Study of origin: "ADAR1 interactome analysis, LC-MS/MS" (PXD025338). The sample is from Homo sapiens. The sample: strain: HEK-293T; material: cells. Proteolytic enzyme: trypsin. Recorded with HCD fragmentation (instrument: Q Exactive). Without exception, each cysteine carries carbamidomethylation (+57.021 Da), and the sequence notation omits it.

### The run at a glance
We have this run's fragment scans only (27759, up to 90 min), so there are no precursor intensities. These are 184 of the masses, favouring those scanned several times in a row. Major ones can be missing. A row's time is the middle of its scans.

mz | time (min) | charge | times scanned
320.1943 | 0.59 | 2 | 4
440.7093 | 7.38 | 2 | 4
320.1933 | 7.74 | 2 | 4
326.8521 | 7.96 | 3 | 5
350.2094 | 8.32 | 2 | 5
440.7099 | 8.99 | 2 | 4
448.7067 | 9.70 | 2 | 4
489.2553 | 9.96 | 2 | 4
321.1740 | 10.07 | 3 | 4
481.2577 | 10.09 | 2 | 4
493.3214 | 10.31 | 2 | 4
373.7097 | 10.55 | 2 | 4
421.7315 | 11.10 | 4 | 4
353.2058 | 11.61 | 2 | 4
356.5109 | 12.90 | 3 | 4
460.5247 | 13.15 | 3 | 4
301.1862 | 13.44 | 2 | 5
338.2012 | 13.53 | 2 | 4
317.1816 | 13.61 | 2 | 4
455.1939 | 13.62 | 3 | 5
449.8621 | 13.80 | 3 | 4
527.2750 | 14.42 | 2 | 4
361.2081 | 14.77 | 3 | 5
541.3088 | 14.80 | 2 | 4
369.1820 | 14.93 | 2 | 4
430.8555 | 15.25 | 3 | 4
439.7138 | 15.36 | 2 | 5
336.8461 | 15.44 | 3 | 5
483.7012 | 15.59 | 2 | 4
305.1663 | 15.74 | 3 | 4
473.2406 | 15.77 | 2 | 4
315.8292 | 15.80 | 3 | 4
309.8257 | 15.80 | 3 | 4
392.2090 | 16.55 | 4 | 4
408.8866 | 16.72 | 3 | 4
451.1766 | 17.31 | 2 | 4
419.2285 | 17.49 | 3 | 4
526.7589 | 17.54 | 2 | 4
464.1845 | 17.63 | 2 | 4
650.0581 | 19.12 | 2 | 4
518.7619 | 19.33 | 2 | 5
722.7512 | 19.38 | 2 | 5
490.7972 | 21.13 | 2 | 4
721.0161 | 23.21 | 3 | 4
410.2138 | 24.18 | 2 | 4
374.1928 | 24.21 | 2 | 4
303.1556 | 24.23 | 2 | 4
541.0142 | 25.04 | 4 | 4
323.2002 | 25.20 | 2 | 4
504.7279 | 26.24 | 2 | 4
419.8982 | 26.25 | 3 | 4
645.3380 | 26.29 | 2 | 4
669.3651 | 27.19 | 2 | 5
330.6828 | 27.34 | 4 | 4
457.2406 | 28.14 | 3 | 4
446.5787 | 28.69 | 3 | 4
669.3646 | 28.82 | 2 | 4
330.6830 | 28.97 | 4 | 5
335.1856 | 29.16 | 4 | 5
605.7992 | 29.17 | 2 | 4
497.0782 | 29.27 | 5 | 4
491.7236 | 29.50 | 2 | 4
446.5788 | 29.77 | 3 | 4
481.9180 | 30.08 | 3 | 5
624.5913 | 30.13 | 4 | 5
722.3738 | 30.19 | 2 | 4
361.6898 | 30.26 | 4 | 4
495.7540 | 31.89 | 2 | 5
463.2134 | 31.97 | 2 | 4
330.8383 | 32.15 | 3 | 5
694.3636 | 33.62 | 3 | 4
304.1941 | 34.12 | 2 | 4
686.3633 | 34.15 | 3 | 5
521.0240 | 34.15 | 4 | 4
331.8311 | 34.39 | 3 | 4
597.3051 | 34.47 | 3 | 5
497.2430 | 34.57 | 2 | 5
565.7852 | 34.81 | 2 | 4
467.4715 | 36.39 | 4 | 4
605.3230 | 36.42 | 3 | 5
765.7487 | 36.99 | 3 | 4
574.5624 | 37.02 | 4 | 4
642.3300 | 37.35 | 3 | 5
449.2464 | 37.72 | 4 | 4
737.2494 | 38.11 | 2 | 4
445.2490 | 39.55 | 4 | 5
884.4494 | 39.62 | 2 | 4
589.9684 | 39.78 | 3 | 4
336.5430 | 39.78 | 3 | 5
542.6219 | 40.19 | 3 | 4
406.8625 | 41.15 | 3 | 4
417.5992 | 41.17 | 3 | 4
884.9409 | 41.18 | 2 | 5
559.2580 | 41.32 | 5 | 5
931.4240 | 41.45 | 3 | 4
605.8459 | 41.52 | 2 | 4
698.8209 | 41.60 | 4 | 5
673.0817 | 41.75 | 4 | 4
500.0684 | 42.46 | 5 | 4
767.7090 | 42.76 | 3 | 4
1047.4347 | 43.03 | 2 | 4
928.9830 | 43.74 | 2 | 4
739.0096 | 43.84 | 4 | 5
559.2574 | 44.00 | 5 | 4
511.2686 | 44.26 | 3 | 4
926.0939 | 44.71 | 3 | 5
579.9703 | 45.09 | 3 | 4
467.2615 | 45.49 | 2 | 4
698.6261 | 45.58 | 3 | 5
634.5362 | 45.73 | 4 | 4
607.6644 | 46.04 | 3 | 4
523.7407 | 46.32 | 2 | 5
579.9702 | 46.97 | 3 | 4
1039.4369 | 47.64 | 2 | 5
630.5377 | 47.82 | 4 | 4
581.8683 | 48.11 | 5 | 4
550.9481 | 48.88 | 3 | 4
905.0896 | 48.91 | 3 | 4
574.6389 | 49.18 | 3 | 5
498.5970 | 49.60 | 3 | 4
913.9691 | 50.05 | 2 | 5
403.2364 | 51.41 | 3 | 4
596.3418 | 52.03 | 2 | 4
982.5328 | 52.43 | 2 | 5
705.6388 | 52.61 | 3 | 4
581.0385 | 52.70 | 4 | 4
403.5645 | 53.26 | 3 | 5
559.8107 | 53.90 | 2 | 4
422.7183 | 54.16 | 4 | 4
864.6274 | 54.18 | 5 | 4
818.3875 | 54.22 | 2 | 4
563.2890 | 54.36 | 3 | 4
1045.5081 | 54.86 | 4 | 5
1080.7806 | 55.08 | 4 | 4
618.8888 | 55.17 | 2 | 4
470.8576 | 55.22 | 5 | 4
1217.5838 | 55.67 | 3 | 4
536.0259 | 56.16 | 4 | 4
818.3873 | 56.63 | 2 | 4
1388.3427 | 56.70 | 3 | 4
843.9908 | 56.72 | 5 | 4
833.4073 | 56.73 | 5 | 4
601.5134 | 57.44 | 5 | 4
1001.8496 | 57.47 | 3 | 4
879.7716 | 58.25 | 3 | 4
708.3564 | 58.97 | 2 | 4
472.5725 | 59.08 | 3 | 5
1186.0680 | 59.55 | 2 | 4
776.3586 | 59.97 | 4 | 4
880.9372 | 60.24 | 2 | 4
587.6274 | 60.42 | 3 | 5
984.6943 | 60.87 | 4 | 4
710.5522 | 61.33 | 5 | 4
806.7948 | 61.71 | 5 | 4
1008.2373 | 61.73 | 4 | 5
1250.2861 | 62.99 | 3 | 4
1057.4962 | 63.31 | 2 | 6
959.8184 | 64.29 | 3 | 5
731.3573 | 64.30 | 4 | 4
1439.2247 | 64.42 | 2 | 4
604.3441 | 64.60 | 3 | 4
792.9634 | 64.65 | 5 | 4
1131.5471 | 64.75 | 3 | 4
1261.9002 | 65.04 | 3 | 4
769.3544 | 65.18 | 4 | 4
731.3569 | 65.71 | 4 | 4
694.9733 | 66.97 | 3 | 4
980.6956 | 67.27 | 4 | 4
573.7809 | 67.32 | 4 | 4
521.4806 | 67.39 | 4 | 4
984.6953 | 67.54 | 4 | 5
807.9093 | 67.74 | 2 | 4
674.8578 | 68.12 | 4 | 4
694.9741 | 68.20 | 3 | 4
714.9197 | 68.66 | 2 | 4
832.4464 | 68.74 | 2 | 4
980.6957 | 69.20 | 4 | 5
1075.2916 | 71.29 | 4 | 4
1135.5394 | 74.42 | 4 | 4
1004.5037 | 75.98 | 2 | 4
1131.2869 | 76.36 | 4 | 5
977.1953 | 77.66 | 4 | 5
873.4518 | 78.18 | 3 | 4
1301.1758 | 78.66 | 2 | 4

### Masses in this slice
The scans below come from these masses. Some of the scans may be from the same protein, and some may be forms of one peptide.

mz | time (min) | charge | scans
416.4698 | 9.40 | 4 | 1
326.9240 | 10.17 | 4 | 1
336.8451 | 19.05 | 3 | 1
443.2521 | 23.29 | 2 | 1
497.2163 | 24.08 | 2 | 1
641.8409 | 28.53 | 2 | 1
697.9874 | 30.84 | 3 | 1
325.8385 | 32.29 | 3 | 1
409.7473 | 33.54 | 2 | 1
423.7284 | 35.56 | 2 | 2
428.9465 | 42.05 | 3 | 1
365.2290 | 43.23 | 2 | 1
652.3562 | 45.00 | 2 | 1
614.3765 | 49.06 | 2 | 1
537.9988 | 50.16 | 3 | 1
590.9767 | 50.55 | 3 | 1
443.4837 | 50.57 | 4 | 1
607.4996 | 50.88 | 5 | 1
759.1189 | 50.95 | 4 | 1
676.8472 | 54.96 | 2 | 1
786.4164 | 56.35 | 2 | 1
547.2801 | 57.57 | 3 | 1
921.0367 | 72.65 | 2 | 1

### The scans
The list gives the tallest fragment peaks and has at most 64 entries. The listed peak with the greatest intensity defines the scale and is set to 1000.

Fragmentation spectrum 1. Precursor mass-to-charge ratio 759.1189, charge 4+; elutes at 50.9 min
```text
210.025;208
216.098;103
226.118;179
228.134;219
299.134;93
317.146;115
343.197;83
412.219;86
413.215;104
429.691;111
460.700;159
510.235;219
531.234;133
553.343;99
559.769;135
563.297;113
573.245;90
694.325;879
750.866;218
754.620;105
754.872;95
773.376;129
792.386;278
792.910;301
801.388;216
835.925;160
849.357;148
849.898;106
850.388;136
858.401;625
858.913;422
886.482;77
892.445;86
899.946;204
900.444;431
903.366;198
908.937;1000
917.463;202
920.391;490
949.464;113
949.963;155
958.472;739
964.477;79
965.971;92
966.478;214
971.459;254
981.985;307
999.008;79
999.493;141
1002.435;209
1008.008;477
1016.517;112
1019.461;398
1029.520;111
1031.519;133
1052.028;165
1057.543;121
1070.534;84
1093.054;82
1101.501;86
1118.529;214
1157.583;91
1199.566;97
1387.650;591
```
Fragment matches:
216.098  internal TN
226.118  internal PQ
228.134  b2
299.134  internal TNT-H2O
317.146  internal TNT
413.215  b4
531.234  y4
573.245  b5
694.325  y11²⁺
750.866  y12²⁺
754.620  precursor-H2O⁴⁺
754.872  precursor-NH3⁴⁺
792.386  y13-H2O²⁺
801.388  y13²⁺
849.357  b7
849.898  y14-NH3²⁺
900.444  y7-H2O
903.366  b8-NH3
908.937  y15²⁺
920.391  b8
949.464  y16-H2O²⁺
949.963  y16-NH3²⁺
958.472  y16²⁺
999.008  y17-H2O²⁺
999.493  y17-NH3²⁺
1002.435  b9-NH3
1008.008  y17²⁺
1019.461  b9
1057.543  y18²⁺
1093.054  y19²⁺
1101.501  b10-NH3
1118.529  b10
1157.583  y20²⁺
1387.650  y11
Interpretation: INNACFEAVVVTNTIPQEDKMKHCSK
Confidence: very high
Runners-up: n/a
Source protein: Ribose-phosphate pyrophosphokinase 1 (PRPS1, P60891)

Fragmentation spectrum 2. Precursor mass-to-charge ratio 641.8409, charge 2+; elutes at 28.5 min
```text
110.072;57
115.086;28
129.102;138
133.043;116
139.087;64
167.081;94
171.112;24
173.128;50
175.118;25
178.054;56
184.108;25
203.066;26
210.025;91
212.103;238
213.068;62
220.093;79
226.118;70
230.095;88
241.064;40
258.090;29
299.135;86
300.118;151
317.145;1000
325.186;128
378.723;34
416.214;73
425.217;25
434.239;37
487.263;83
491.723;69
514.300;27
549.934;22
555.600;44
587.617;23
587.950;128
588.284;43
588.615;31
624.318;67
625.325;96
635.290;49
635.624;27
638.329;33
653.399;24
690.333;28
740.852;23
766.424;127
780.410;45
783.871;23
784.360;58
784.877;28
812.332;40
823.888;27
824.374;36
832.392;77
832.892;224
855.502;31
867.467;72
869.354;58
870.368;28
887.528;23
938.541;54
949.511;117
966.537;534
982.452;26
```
Fragment matches:
173.128  a2
184.108  internal PN-CO
203.066  y2-NH3
212.103  internal PN
220.093  y2
226.118  internal QP
299.135  y3-H2O
300.118  y3-NH3
317.145  y3
325.186  internal PQV
416.214  y4
434.239  b8²⁺
514.300  b5
625.325  b6-NH3
867.467  b8
938.541  a9
949.511  b9-NH3
966.537  b9
Interpretation: SLKANQPQVPNS
Confidence: high
Runners-up: n/a
Source protein: Endoribonuclease Dicer (DICER1, Q9UPY3)

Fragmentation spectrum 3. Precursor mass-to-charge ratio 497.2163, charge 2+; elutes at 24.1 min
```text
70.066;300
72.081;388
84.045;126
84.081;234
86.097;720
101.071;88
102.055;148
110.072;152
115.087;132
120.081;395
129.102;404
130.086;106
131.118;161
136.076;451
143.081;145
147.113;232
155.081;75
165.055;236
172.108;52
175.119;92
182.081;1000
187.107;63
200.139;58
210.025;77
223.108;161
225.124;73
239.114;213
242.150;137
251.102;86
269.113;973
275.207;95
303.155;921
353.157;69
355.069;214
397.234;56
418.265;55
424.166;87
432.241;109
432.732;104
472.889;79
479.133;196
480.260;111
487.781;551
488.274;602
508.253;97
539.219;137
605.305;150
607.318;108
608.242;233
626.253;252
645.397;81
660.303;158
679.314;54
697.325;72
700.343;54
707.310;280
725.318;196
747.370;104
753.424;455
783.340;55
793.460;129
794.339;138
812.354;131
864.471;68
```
Fragment matches:
72.081  imm. V
84.045  imm. E-H2O
102.055  imm. E
110.072  imm. H
136.076  imm. Y
182.081  y1
239.114  b2
251.102  y2-H2O
269.113  y2
353.157  b3
539.219  b5
608.242  b6-H2O
626.253  b6
697.325  a7
707.310  b7-H2O
725.318  b7
794.339  b8-H2O
812.354  b8
Interpretation: THNGESVSY
Confidence: very high
Runners-up: n/a
Source protein: Ribose-phosphate pyrophosphokinase 1 (PRPS1, P60891) (or a close relative)

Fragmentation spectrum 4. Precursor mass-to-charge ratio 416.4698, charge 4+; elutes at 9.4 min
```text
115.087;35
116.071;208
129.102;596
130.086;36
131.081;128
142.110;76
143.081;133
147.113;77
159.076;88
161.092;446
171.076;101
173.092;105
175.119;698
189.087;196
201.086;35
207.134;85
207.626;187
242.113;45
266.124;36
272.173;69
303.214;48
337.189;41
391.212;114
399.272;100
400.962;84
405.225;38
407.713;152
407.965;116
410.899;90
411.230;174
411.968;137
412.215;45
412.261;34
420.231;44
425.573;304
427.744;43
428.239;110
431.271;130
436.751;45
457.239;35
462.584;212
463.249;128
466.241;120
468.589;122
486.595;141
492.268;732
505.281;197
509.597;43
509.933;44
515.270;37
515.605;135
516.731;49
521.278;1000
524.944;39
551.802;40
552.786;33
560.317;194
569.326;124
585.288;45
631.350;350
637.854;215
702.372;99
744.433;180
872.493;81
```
Fragment matches:
131.081  internal SA-CO
159.076  internal SA
161.092  a2
171.076  b2-H2O
173.092  internal AE-CO
175.119  y1
189.087  b2
201.086  internal AE
207.626  y3-NH3²⁺
242.113  b3-H2O
266.124  internal HQ
303.214  y2
337.189  y8³⁺
391.212  y13⁴⁺
411.968  precursor-H2O⁴⁺
412.215  precursor-NH3⁴⁺
425.573  y10³⁺
427.744  y7-H2O²⁺
428.239  y7-NH3²⁺
431.271  y3
436.751  y7²⁺
457.239  internal AEQK
466.241  internal AEHK
468.589  y11³⁺
492.268  y12³⁺
505.281  y8²⁺
521.278  y13³⁺
560.317  y4
569.326  y9²⁺
631.350  y5
637.854  y10²⁺
702.372  y11²⁺
744.433  y6
872.493  y7
Interpretation: TSAEHKHQLAEQKR
Confidence: high
Runners-up: n/a
Source protein: E3 ubiquitin-protein ligase NRDP1 (RNF41, Q9H4P4)

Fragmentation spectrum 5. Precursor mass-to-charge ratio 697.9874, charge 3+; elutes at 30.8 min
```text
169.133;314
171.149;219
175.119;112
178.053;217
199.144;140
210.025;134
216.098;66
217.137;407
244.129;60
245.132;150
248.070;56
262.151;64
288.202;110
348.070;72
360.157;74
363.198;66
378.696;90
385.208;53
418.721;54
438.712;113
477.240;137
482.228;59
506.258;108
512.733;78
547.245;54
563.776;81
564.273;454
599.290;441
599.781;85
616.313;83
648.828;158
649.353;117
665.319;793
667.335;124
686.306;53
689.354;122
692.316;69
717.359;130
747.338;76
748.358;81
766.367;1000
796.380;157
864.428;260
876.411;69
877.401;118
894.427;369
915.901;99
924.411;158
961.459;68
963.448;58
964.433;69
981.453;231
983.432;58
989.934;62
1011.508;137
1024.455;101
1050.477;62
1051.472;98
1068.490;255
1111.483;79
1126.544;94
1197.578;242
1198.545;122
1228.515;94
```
Fragment matches:
175.119  y1
216.098  internal SQ
217.137  a2
244.129  internal DK
245.132  b2
248.070  internal CS
262.151  y2
360.157  b3
363.198  y3
438.712  y8-H2O²⁺
477.240  y4
482.228  y9-H2O²⁺
512.733  b8²⁺
547.245  y5-NH3
564.273  y5
599.290  b5-NH3
616.313  b5
665.319  y6
692.316  precursor-NH3³⁺
717.359  b6
748.358  y7-H2O
766.367  y7
864.428  b7
876.411  y8-H2O
877.401  y8-NH3
894.427  y8
915.901  b16²⁺
924.411  y16²⁺
963.448  y9-H2O
964.433  y9-NH3
981.453  y9
989.934  y17²⁺
1024.455  b8
1050.477  y10-H2O
1051.472  y10-NH3
1068.490  y10
1111.483  b9
1228.515  y11
Interpretation: LMDKQTFCSSQTTSNTSR
Confidence: very high
Runners-up: n/a
Source protein: DNA-directed RNA polymerase III subunit RPC5 (POLR3E, Q9NVU0)

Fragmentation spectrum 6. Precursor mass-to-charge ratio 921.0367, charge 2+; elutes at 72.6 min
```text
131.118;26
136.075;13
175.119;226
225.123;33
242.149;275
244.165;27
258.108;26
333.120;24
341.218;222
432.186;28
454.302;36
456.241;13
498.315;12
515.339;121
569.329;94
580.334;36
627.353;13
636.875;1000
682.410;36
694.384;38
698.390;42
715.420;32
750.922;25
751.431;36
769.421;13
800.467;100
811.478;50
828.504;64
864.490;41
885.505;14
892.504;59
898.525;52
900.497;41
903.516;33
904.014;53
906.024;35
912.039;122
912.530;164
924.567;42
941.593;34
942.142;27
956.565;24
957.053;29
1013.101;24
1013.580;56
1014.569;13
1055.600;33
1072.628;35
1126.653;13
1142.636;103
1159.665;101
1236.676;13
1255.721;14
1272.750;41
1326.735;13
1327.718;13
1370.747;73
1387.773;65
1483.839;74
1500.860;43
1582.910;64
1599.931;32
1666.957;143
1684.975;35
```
Fragment matches:
175.119  y1
225.123  b2-NH3
242.149  b2
341.218  b3
454.302  b4
498.315  y4-NH3
515.339  y4
569.329  b5
580.334  y10²⁺
627.353  y5-NH3
636.875  y11²⁺
682.410  b6
694.384  y12²⁺
698.390  y6-NH3
715.420  y6
751.431  b7-H2O
800.467  y14²⁺
811.478  y7-NH3
828.504  y7
864.490  y15²⁺
912.039  precursor-H2O²⁺
912.530  precursor-NH3²⁺
924.567  y8-NH3
941.593  y8
1013.580  b9
1055.600  y9-NH3
1072.628  y9
1126.653  b10
1142.636  y10-NH3
1159.665  y10
1255.721  y11-NH3
1272.750  y11
1326.735  b12
1370.747  y12-NH3
1387.773  y12
1483.839  y13-NH3
1500.860  y13
1582.910  y14-NH3
1599.931  y14
1666.957  b15
Interpretation: IQVIDISMILAEAIRR
Confidence: very high
Runners-up: n/a
Source protein: Ribose-phosphate pyrophosphokinase 1 (PRPS1, P60891) (or a close relative)

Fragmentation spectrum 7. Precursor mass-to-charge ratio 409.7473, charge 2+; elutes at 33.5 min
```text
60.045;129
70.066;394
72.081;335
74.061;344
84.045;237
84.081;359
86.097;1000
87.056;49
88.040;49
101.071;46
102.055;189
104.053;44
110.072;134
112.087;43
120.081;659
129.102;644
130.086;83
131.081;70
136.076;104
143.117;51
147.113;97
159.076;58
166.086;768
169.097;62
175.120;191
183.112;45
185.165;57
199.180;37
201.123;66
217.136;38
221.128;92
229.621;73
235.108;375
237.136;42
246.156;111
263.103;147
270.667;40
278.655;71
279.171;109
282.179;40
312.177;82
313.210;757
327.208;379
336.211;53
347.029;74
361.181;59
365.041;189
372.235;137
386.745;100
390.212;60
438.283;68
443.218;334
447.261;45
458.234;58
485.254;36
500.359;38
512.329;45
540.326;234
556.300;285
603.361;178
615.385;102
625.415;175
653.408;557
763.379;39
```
Fragment matches:
60.045  a1
70.066  imm. P
84.081  imm. K-NH3
86.097  imm. L/I
112.087  imm. R-NH3
120.081  imm. F
166.086  y1
169.097  internal PA
270.667  b5²⁺
279.171  y2
282.179  internal PAL
327.208  b6²⁺
372.235  b3
438.283  internal RPAL
447.261  y4
512.329  a5
540.326  b5
603.361  y5
625.415  a6
653.408  b6
Interpretation: SKRPALF
Confidence: moderate
Runners-up: n/a
Source protein: General transcription factor 3C polypeptide 5 (GTF3C5, Q9Y5Q8), if the peptide is right

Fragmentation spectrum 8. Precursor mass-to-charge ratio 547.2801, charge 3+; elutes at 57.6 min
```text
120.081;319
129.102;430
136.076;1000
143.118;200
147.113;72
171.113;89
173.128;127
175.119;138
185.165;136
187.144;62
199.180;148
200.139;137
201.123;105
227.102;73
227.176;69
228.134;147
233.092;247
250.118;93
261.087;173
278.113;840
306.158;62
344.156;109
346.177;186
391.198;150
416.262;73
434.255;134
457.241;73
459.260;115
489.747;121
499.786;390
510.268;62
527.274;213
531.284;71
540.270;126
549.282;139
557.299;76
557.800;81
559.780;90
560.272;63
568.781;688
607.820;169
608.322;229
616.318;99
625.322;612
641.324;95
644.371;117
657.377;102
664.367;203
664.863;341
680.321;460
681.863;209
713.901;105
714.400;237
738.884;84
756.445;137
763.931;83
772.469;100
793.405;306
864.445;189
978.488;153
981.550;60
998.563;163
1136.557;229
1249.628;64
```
Fragment matches:
136.076  imm. Y
143.118  internal LG-CO
171.113  internal LG
175.119  y1
199.180  internal IL-CO
200.139  internal NI-CO
227.176  internal IL
228.134  internal NI
250.118  a2
261.087  b2-NH3
278.113  b2
306.158  y2
344.156  internal GTNA
391.198  b3
434.255  y3
489.747  y8²⁺
540.270  y9²⁺
549.282  y4
559.780  y10-H2O²⁺
560.272  y10-NH3²⁺
568.781  y10²⁺
616.318  y11-H2O²⁺
625.322  y11²⁺
680.321  y5
681.863  y12²⁺
738.884  y13²⁺
793.405  y6
864.445  y7
978.488  y8
1136.557  y10
1249.628  y11
Interpretation: YNILGTNAIMDKMR
Confidence: very high
Runners-up: n/a
Source protein: Heterogeneous nuclear ribonucleoprotein U-like protein 1 (HNRNPUL1, Q9BUJ2)
Apparently also in the isolation window: MKLGVQVVITDPEKLDQIR, 4+, precursor 546.31. Ions: y3 416.262, y4 531.284, y5 644.371, b6 657.377, b7 756.445, y6 772.469, y8 998.563

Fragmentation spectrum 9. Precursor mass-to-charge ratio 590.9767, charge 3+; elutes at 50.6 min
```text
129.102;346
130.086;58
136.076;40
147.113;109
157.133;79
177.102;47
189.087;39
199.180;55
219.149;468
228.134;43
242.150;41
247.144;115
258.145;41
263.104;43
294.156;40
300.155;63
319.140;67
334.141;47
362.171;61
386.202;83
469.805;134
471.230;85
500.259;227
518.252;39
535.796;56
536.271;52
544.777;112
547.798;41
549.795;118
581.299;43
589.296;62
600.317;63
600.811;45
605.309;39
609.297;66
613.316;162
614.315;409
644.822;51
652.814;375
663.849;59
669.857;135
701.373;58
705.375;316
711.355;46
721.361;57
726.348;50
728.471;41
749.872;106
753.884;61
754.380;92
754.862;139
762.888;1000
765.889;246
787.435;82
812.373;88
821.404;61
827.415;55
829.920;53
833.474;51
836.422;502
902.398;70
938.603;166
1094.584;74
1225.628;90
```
Fragment matches:
129.102  y1-H2O
130.086  y1-NH3
147.113  y1
219.149  a2
247.144  b2
258.145  internal KE
263.104  internal FD
300.155  internal DAI
334.141  internal FDA
362.171  b3
547.798  y9²⁺
613.316  y10²⁺
669.857  y11²⁺
705.375  y6
753.884  y13-H2O²⁺
754.380  y13-NH3²⁺
762.888  y13²⁺
827.415  y14-H2O²⁺
833.474  y7
836.422  y14²⁺
1094.584  y9
1225.628  y10
Interpretation: VFDAIMNFKKEETAK
Confidence: very high
Runners-up: n/a
Source protein: Elongation factor 2 (EEF2, P13639)

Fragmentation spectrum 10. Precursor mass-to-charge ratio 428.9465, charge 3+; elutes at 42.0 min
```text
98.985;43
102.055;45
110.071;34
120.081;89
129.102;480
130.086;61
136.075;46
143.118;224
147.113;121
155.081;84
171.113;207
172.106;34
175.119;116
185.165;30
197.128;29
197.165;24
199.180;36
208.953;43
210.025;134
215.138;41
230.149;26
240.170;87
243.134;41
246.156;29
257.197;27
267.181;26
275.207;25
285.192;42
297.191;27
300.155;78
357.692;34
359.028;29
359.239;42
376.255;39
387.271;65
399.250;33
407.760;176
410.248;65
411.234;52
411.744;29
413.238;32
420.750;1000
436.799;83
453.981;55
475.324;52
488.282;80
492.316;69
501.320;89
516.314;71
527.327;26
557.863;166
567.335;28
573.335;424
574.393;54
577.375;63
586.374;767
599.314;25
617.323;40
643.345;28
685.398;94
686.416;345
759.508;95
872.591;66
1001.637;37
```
Fragment matches:
102.055  imm. E
129.102  y1-H2O
130.086  y1-NH3
143.118  a2
147.113  y1
171.113  b2
257.197  y2-H2O
275.207  y2
285.192  internal GKV
300.155  internal GLE
376.255  y3
413.238  b4
436.799  y8²⁺
475.324  y4
492.316  y9-H2O²⁺
501.320  y9²⁺
557.863  y10²⁺
574.393  y5
586.374  y11²⁺
759.508  y7
872.591  y8
1001.637  y9
Interpretation: LGLELGKVVTKK
Confidence: very high
Runners-up: n/a
Source protein: Ribose-phosphate pyrophosphokinase 1 (PRPS1, P60891) (or a close relative)

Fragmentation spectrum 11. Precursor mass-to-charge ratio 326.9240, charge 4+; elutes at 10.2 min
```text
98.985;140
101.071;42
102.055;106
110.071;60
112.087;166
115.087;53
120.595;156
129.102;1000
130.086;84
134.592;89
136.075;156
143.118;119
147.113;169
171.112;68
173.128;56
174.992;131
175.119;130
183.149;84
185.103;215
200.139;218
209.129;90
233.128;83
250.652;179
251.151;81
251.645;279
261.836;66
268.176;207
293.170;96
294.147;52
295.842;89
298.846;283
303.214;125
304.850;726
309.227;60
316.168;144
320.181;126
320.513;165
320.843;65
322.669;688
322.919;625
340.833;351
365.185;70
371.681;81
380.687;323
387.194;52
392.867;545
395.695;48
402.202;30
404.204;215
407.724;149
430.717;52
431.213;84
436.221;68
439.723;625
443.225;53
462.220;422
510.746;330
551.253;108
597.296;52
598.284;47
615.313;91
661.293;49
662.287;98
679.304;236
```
Fragment matches:
102.055  imm. E
112.087  imm. R-NH3
130.086  y3³⁺
134.592  b2-NH3²⁺
136.075  imm. Y
175.119  y1
251.645  y4²⁺
268.176  b2-NH3
316.168  y5²⁺
322.669  precursor-NH3⁴⁺
322.919  precursor-NH3⁴⁺ M+1
340.833  y8³⁺
371.681  y6-H2O²⁺
380.687  y6²⁺
392.867  y9³⁺
402.202  b6²⁺
462.220  y7²⁺
510.746  y8²⁺
Interpretation: KRPYEENRGR
Confidence: high
Runners-up: n/a
Source protein: Heterogeneous nuclear ribonucleoprotein U-like protein 1 (HNRNPUL1, Q9BUJ2)

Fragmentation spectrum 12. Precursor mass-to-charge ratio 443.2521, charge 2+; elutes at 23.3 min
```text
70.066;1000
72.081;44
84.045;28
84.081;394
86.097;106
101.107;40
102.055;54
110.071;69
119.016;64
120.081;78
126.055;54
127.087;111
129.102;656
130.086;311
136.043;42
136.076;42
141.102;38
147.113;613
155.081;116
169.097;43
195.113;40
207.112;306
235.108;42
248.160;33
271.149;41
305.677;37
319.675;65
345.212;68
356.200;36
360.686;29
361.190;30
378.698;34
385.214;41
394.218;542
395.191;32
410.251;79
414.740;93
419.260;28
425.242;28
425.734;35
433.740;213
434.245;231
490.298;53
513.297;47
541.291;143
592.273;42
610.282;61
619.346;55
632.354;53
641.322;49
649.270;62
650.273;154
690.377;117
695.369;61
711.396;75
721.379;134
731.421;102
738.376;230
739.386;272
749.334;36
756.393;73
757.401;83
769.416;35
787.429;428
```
Fragment matches:
70.066  imm. P
72.081  imm. V
84.081  imm. K-NH3
101.107  imm. K
127.087  a2
129.102  y1-H2O
130.086  y1-NH3
147.113  y1
155.081  b2
248.160  y2
271.149  b5²⁺
319.675  b6²⁺
345.212  y3
361.190  b7-H2O²⁺
410.251  b4
414.740  y7²⁺
434.245  precursor-H2O²⁺
513.297  a5
541.291  b5
632.354  y5
711.396  a7
721.379  b7-H2O
731.421  y6
739.386  b7
Interpretation: GPVRMPTK
Confidence: very high
Runners-up: n/a
Source protein: Small ribosomal subunit protein uS10 (RPS20, P60866)

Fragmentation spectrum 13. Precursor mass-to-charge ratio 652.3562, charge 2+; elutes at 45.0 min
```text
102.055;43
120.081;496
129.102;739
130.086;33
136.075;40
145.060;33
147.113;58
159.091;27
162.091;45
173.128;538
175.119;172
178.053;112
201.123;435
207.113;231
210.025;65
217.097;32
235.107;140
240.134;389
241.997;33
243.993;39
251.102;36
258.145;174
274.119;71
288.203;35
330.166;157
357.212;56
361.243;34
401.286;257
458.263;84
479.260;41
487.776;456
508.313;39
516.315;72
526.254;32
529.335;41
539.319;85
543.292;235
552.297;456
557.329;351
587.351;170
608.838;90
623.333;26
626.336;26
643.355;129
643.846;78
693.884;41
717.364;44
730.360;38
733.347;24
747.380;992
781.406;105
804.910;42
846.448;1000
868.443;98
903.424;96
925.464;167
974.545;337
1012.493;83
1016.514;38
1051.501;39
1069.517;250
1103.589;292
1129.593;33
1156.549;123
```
Fragment matches:
102.055  imm. E
173.128  a2
175.119  y1
201.123  b2
240.134  internal EK-H2O
258.145  internal EK
288.203  y2
330.166  b3
357.212  internal EKV
401.286  y3
458.263  b4
479.260  y8-NH3²⁺
487.776  y8²⁺
516.315  y4
529.335  a5
539.319  b5-H2O
543.292  y9-H2O²⁺
552.297  y9²⁺
557.329  b5
587.351  y5
608.838  y10²⁺
643.355  precursor-H2O²⁺
643.846  precursor-NH3²⁺
717.364  b6
730.360  y6-NH3
747.380  y6
846.448  y7
903.424  b8
974.545  y8
1016.514  b9
1103.589  y9
1129.593  b10
Interpretation: SLEKVCADLIR
Confidence: very high
Runners-up: n/a
Source protein: Small ribosomal subunit protein uS10 (RPS20, P60866)

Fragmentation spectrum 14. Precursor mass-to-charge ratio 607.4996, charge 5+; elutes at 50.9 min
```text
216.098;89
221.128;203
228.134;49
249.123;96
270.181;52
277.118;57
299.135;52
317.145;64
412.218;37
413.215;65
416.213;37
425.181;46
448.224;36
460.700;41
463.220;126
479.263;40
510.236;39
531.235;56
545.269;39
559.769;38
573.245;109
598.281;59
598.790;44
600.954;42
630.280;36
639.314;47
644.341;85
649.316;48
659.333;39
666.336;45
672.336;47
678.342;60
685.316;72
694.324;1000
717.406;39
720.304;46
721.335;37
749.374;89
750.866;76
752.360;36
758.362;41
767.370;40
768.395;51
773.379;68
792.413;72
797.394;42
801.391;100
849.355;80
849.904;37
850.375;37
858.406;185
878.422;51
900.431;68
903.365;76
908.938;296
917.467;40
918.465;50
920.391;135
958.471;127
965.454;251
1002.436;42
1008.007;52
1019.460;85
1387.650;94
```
The same neutral mass as scan 1, in a different charge state and at about the same time. Shared peaks include that scan's y4, y11, y11²⁺, y12²⁺, y13²⁺, y15²⁺, y16²⁺ and y17²⁺.
Fragment matches:
216.098  internal TN
228.134  b2
249.123  internal FE-CO
270.181  internal AVV
277.118  internal FE
299.135  internal TNT-H2O
317.145  internal TNT
413.215  b4
416.213  internal VTNT
463.220  y11³⁺
531.235  y4
573.245  b5
598.281  internal PQEDK
639.314  y16³⁺
659.333  y5
672.336  y17³⁺
685.316  y11-H2O²⁺
694.324  y11²⁺
720.304  b6
750.866  y12²⁺
801.391  y13²⁺
849.355  b7
849.904  y14-NH3²⁺
858.406  y14²⁺
900.431  y15-NH3²⁺
903.365  b8-NH3
908.938  y15²⁺
918.465  y7
920.391  b8
958.471  y16²⁺
1002.436  b9-NH3
1008.007  y17²⁺
1019.460  b9
1387.650  y11
Interpretation: INNACFEAVVVTNTIPQEDKMKHCSK
Confidence: very high
Runners-up: n/a
Source protein: Ribose-phosphate pyrophosphokinase 1 (PRPS1, P60891)

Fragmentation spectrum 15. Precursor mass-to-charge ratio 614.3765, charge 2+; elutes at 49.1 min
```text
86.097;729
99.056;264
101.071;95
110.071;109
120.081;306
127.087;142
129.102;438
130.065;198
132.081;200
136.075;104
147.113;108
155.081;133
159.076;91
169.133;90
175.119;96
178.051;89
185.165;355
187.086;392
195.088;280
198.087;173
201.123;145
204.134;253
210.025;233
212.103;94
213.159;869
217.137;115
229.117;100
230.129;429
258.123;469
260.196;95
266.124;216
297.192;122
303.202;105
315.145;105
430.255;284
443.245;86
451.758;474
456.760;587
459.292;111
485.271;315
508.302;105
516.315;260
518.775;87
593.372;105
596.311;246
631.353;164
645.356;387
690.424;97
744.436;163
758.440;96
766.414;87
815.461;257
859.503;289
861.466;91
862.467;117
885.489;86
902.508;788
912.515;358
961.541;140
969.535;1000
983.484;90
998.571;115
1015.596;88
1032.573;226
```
Fragment matches:
86.097  imm. L/I
101.071  imm. Q
129.102  y1-H2O
136.075  imm. Y
147.113  y1
185.165  a2
213.159  b2
443.245  y7-NH3²⁺
451.758  y7²⁺
508.302  y8²⁺
885.489  y7-NH3
902.508  y7
998.571  y8-NH3
1015.596  y8
Interpretation: VLIPVK(carb)QYPK
Confidence: very low
Runners-up: n/a
Source protein: KH domain-containing, RNA-binding, signal transduction-associated protein 1 (KHDRBS1, Q07666) (or a close relative), if the peptide is right

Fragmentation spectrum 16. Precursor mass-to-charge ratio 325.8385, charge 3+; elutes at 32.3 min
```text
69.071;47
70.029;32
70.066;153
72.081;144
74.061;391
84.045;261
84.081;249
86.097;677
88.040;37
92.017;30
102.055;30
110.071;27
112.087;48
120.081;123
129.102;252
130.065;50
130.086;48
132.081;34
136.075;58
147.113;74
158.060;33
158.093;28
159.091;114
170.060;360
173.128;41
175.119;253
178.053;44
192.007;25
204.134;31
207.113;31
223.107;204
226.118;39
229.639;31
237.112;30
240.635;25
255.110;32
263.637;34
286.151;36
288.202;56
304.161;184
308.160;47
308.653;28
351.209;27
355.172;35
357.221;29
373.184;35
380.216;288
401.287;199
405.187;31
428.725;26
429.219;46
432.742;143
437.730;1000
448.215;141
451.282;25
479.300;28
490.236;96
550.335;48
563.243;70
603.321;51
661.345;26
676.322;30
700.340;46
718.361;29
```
Fragment matches:
74.061  a1
84.045  imm. E-H2O
86.097  imm. L/I
88.040  imm. D
102.055  imm. E
112.087  imm. R-NH3
158.093  y1-NH3
159.091  imm. W
175.119  y1
237.112  y3-NH3²⁺
286.151  y2-H2O
304.161  y2
355.172  b3-H2O
373.184  b3
380.216  y5²⁺
428.725  y6-H2O²⁺
429.219  y6-NH3²⁺
437.730  y6²⁺
490.236  y3
603.321  y4
Interpretation: TDRLWER
Confidence: very high
Runners-up: n/a
Source protein: ATP-dependent RNA helicase DDX1 (DDX1, Q92499)

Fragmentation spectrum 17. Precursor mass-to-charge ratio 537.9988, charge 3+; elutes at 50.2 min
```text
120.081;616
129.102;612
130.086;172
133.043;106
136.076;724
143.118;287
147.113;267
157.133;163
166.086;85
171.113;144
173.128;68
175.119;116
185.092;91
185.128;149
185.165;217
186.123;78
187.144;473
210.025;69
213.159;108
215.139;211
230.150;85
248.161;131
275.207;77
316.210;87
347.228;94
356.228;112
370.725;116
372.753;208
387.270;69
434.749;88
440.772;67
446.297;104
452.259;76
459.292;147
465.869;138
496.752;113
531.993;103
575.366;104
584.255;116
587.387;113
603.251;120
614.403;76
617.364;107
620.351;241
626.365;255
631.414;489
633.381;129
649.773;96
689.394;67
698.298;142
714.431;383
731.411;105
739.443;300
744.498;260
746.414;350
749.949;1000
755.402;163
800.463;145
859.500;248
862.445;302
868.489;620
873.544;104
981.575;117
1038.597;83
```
Fragment matches:
129.102  y1-H2O
130.086  y1-NH3
143.118  internal LG-CO
147.113  y1
157.133  a2
171.113  internal LG
185.128  b2
186.123  internal GK
215.139  y4-NH3²⁺
230.150  y2-H2O
248.161  y2
316.210  y6²⁺
347.228  y3
372.753  y7²⁺
434.749  b8²⁺
446.297  y4
531.993  precursor-H2O³⁺
626.365  b6
631.414  y6
633.381  b12²⁺
714.431  y13²⁺
739.443  b7
744.498  y7
749.949  y14²⁺
868.489  b8
873.544  y8
981.575  b9
1038.597  b10
Interpretation: IADRLGLELGKVVTK
Confidence: very high
Runners-up: n/a
Source protein: Ribose-phosphate pyrophosphokinase 1 (PRPS1, P60891) (or a close relative)

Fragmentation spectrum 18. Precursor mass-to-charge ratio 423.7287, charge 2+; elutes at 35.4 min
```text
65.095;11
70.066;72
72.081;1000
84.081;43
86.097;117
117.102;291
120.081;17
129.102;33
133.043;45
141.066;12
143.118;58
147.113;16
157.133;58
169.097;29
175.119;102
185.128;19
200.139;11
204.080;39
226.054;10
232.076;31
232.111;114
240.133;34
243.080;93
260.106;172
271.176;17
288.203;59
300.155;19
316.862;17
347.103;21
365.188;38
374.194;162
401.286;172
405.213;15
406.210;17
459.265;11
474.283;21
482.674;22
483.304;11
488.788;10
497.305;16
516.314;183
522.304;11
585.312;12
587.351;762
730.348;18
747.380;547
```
Compared with scan 13, the neutral mass is about 457.25 Da lighter. Recurring here: scan 13's y1, y2, y3, y4, y5 and y6. Shifted by that mass: scan 13's b6 to 260.106 (b2 here).
Fragment matches:
72.081  imm. V
86.097  imm. L/I
133.043  imm. C(cam)
175.119  y1
204.080  internal CA-CO
232.076  internal CA
232.111  a2
260.106  b2
271.176  y2-NH3
288.203  y2
300.155  internal ADL
347.103  internal CAD
365.188  y6-H2O²⁺
374.194  y6²⁺
401.286  y3
516.314  y4
587.351  y5
730.348  y6-NH3
747.380  y6
Interpretation: VCADLIR
Confidence: very high
Runners-up: n/a
Source protein: Small ribosomal subunit protein uS10 (RPS20, P60866)

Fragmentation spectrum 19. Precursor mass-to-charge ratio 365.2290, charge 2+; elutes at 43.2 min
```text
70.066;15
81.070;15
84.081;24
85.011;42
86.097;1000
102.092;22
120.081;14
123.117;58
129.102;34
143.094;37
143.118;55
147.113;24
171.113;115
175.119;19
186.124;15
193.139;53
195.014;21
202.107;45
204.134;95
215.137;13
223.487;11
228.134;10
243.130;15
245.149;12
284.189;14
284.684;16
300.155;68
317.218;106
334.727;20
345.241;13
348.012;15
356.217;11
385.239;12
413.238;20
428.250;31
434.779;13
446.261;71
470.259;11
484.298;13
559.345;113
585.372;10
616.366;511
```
Compared with scan 10, this peptide measures about 555.37 Da lighter. The peaks in common include scan 10's b2, b4 and y1. Shifted by that mass: that scan's y7 to 204.134 (y2 here), y8 to 317.218 (y3 here), y9 to 446.261 (y4 here).
Fragment matches:
84.081  imm. K-NH3
86.097  imm. L/I
129.102  y1-H2O
143.118  a2
147.113  y1
171.113  b2
186.124  y2-H2O
204.134  y2
300.155  internal GLE
317.218  y3
356.217  internal LEL
413.238  b4
428.250  y4-H2O
446.261  y4
559.345  y5
616.366  y6
Interpretation: LGLELGK
Confidence: very high
Runners-up: n/a
Source protein: Ribose-phosphate pyrophosphokinase 1 (PRPS1, P60891) (or a close relative)

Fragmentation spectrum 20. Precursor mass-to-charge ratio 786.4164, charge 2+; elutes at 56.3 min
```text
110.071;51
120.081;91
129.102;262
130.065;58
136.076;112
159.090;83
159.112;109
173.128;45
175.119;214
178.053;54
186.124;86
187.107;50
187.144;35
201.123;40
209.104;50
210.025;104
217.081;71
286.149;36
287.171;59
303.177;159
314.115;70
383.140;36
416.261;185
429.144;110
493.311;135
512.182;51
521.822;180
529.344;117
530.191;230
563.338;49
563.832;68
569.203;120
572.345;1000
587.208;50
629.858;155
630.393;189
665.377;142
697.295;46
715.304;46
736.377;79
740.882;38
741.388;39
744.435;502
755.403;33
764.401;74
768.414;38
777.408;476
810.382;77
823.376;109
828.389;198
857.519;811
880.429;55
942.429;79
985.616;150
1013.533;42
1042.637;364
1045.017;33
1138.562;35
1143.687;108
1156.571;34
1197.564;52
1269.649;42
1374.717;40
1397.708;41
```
Fragment matches:
175.119  y1
186.124  internal GK
217.081  internal DT
286.149  y2-NH3
287.171  internal TGK
303.177  y2
314.115  b3
416.261  y3
429.144  b4
493.311  y8²⁺
512.182  b5-H2O
521.822  y9²⁺
529.344  y4
530.191  b5
563.338  y10-H2O²⁺
563.832  y10-NH3²⁺
569.203  b6-H2O
572.345  y10²⁺
587.208  b6
629.858  y11²⁺
630.393  y5
665.377  y12²⁺
697.295  b7-H2O
715.304  b7
744.435  y6
777.408  precursor-H2O²⁺
810.382  b8-H2O
828.389  b8
857.519  y7
942.429  b9
985.616  y8
1042.637  y9
1138.562  b11-H2O
1143.687  y10
1156.571  b11
1269.649  b12
1397.708  b13
Interpretation: (pyro)-QMADTGKLNTLLQR
Confidence: very high
Runners-up: n/a
Source protein: Heterogeneous nuclear ribonucleoprotein U (HNRNPU, Q00839)

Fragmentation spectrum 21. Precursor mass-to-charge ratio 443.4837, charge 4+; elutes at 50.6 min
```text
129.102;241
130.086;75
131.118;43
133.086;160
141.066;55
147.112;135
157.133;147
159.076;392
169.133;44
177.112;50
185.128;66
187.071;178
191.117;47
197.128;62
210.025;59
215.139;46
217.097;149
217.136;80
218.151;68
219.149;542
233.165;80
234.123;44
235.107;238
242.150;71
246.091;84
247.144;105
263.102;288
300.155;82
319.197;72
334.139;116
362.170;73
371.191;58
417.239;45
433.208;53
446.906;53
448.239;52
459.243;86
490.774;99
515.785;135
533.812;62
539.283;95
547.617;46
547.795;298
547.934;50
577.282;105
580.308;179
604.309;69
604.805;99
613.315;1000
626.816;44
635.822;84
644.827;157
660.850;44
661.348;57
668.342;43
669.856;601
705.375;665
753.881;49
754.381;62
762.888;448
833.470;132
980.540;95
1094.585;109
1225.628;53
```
The same neutral mass as scan 9, in a different charge state and at about the same time. Shared peaks include scan 9's y6, y7, y9, y9²⁺, y10, y10²⁺, y11²⁺ and y13²⁺.
Fragment matches:
129.102  y1-H2O
130.086  y1-NH3
147.112  y1
157.133  internal AI-CO
159.076  internal DA-CO
185.128  internal AI
187.071  internal DA
218.151  y2
219.149  a2
235.107  internal FD-CO
246.091  internal MN
247.144  b2
263.102  internal FD
300.155  internal DAI
319.197  y3
334.139  internal FDA
362.170  b3
417.239  y7²⁺
433.208  b4
446.906  y11³⁺
448.239  y4
490.774  y8²⁺
539.283  y9-NH3²⁺
547.795  y9²⁺
577.282  y5
604.309  y10-H2O²⁺
604.805  y10-NH3²⁺
613.315  y10²⁺
660.850  y11-H2O²⁺
661.348  y11-NH3²⁺
669.856  y11²⁺
705.375  y6
753.881  y13-H2O²⁺
754.381  y13-NH3²⁺
762.888  y13²⁺
833.470  y7
980.540  y8
1094.585  y9
1225.628  y10
Interpretation: VFDAIMNFKKEETAK
Confidence: very high
Runners-up: n/a
Source protein: Elongation factor 2 (EEF2, P13639)

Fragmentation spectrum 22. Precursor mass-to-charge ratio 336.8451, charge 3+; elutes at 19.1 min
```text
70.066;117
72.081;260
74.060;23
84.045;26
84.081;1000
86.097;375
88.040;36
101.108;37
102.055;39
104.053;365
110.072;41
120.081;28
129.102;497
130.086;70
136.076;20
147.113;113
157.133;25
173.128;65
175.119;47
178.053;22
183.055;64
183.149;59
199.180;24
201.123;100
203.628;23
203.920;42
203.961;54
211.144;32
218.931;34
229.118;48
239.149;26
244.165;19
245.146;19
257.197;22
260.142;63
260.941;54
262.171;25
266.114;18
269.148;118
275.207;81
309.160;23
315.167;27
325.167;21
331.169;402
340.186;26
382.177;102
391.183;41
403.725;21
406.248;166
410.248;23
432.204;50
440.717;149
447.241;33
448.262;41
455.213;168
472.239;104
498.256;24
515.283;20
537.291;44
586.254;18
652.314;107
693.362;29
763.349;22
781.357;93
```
Fragment matches:
72.081  imm. V
74.060  y1²⁺
84.045  imm. E-H2O
84.081  imm. K-NH3
88.040  imm. D
101.108  a1
102.055  imm. E
104.053  imm. M
129.102  y1-H2O
130.086  y1-NH3
147.113  y1
201.123  internal VE-CO
203.628  y3²⁺
211.144  b2-NH3
229.118  internal VE
257.197  y2-H2O
260.142  internal MK
269.148  y4²⁺
275.207  y2
331.169  precursor-NH3³⁺
340.186  b3-NH3
382.177  y6-H2O²⁺
391.183  y6²⁺
406.248  y3
432.204  y7-NH3²⁺
440.717  y7²⁺
455.213  b4-NH3
472.239  b4
537.291  y4
586.254  b5-NH3
652.314  y5
763.349  y6-H2O
781.357  y6
Interpretation: KVEDMMKK
Confidence: very high
Runners-up: n/a
Source protein: Elongation factor 2 (EEF2, P13639)

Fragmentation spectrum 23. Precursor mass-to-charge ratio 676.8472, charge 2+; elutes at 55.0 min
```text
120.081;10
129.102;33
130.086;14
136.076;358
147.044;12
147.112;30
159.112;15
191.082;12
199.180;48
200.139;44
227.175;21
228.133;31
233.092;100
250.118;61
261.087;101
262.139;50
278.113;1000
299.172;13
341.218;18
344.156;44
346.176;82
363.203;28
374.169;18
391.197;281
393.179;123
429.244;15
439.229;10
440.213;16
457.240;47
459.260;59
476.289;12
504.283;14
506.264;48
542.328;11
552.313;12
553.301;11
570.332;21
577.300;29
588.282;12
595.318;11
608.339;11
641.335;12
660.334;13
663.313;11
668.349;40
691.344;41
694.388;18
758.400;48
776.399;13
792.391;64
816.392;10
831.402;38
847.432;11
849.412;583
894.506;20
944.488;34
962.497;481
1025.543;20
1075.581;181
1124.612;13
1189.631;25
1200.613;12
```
Against scan 8, this peptide measures about 287.14 Da lighter. The peaks in common include scan 8's b2 and b3. Moved by the same mass: that scan's y3 to 147.112 (y1 here), y4 to 262.139 (y2 here), y5 to 393.179 (y3 here), y6 to 506.264 (y4 here), y7 to 577.300 (y5 here).
Fragment matches:
129.102  y1-H2O
130.086  y1-NH3
136.076  imm. Y
147.112  y1
199.180  internal IL-CO
200.139  internal NI-CO
227.175  internal IL
228.133  internal NI
250.118  a2
261.087  b2-NH3
262.139  y2
278.113  b2
299.172  internal NAI
341.218  internal NIL
344.156  internal GTNA
346.176  y6²⁺
363.203  a3
374.169  b3-NH3
391.197  b3
393.179  y3
476.289  a4
504.283  b4
506.264  y4
577.300  y5
595.318  y11²⁺
691.344  y6
776.399  b7
792.391  y7
831.402  y8-H2O
847.432  b8
849.412  y8
944.488  y9-H2O
962.497  y9
1075.581  y10
1189.631  y11
Interpretation: YNILGTNAIMDK
Confidence: very high
Runners-up: n/a
Source protein: Heterogeneous nuclear ribonucleoprotein U-like protein 1 (HNRNPUL1, Q9BUJ2)

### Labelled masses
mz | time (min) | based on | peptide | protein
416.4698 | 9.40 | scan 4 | TSAEHKHQLAEQKR | RNF41
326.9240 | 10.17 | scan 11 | KRPYEENRGR | HNRNPUL1
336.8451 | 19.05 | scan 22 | KVEDMMKK | EEF2
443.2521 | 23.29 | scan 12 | GPVRMPTK | RPS20
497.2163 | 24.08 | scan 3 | THNGESVSY | PRPS1 (or a close relative)
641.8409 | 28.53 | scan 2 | SLKANQPQVPNS | DICER1
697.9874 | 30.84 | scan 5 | LMDKQTFCSSQTTSNTSR | POLR3E
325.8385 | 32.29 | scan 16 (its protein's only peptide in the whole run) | TDRLWER | DDX1 (rests on one peptide)
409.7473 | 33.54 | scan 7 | SKRPALF (uncertain) | GTF3C5, if the peptide is right
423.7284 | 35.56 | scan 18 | VCADLIR | RPS20
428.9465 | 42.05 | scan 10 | LGLELGKVVTKK | PRPS1 (or a close relative)
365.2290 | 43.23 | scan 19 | LGLELGK | PRPS1 (or a close relative)
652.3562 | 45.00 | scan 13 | SLEKVCADLIR | RPS20
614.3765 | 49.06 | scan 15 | VLIPVK(carb)QYPK (only a guess) | KHDRBS1 (or a close relative), if the peptide is right
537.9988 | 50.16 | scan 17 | IADRLGLELGKVVTK | PRPS1 (or a close relative)
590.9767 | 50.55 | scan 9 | VFDAIMNFKKEETAK | EEF2
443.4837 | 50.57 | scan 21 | VFDAIMNFKKEETAK | EEF2
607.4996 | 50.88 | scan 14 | INNACFEAVVVTNTIPQEDKMKHCSK | PRPS1
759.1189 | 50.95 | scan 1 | INNACFEAVVVTNTIPQEDKMKHCSK | PRPS1
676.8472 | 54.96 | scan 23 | YNILGTNAIMDK | HNRNPUL1
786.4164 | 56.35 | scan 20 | (pyro)-QMADTGKLNTLLQR | HNRNPU
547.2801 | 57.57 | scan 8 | YNILGTNAIMDKMR | HNRNPUL1
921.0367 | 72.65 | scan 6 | IQVIDISMILAEAIRR | PRPS1 (or a close relative)

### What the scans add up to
- Scans 1, 3, 6, 10, 14, 17 and 19: 6 peptides of Ribose-phosphate pyrophosphokinase 1 (PRPS1, P60891). These scans cover residues 19-34 and 261-311 of its 318 residues. 5 of the peptides could also come from a close relative.
- Scans 8, 11 and 23: 3 peptides of Heterogeneous nuclear ribonucleoprotein U-like protein 1 (HNRNPUL1, Q9BUJ2). These scans cover residues 172-181 and 450-463 of its 856 residues.
- Scans 9, 21 and 22: 2 peptides of Elongation factor 2 (EEF2, P13639). These scans cover residues 252-259 and 300-314 of its 858 residues.
- Scans 12, 13 and 18: 3 peptides of Small ribosomal subunit protein uS10 (RPS20, P60866). These scans cover residues 31-41 and 52-59 of its 119 residues.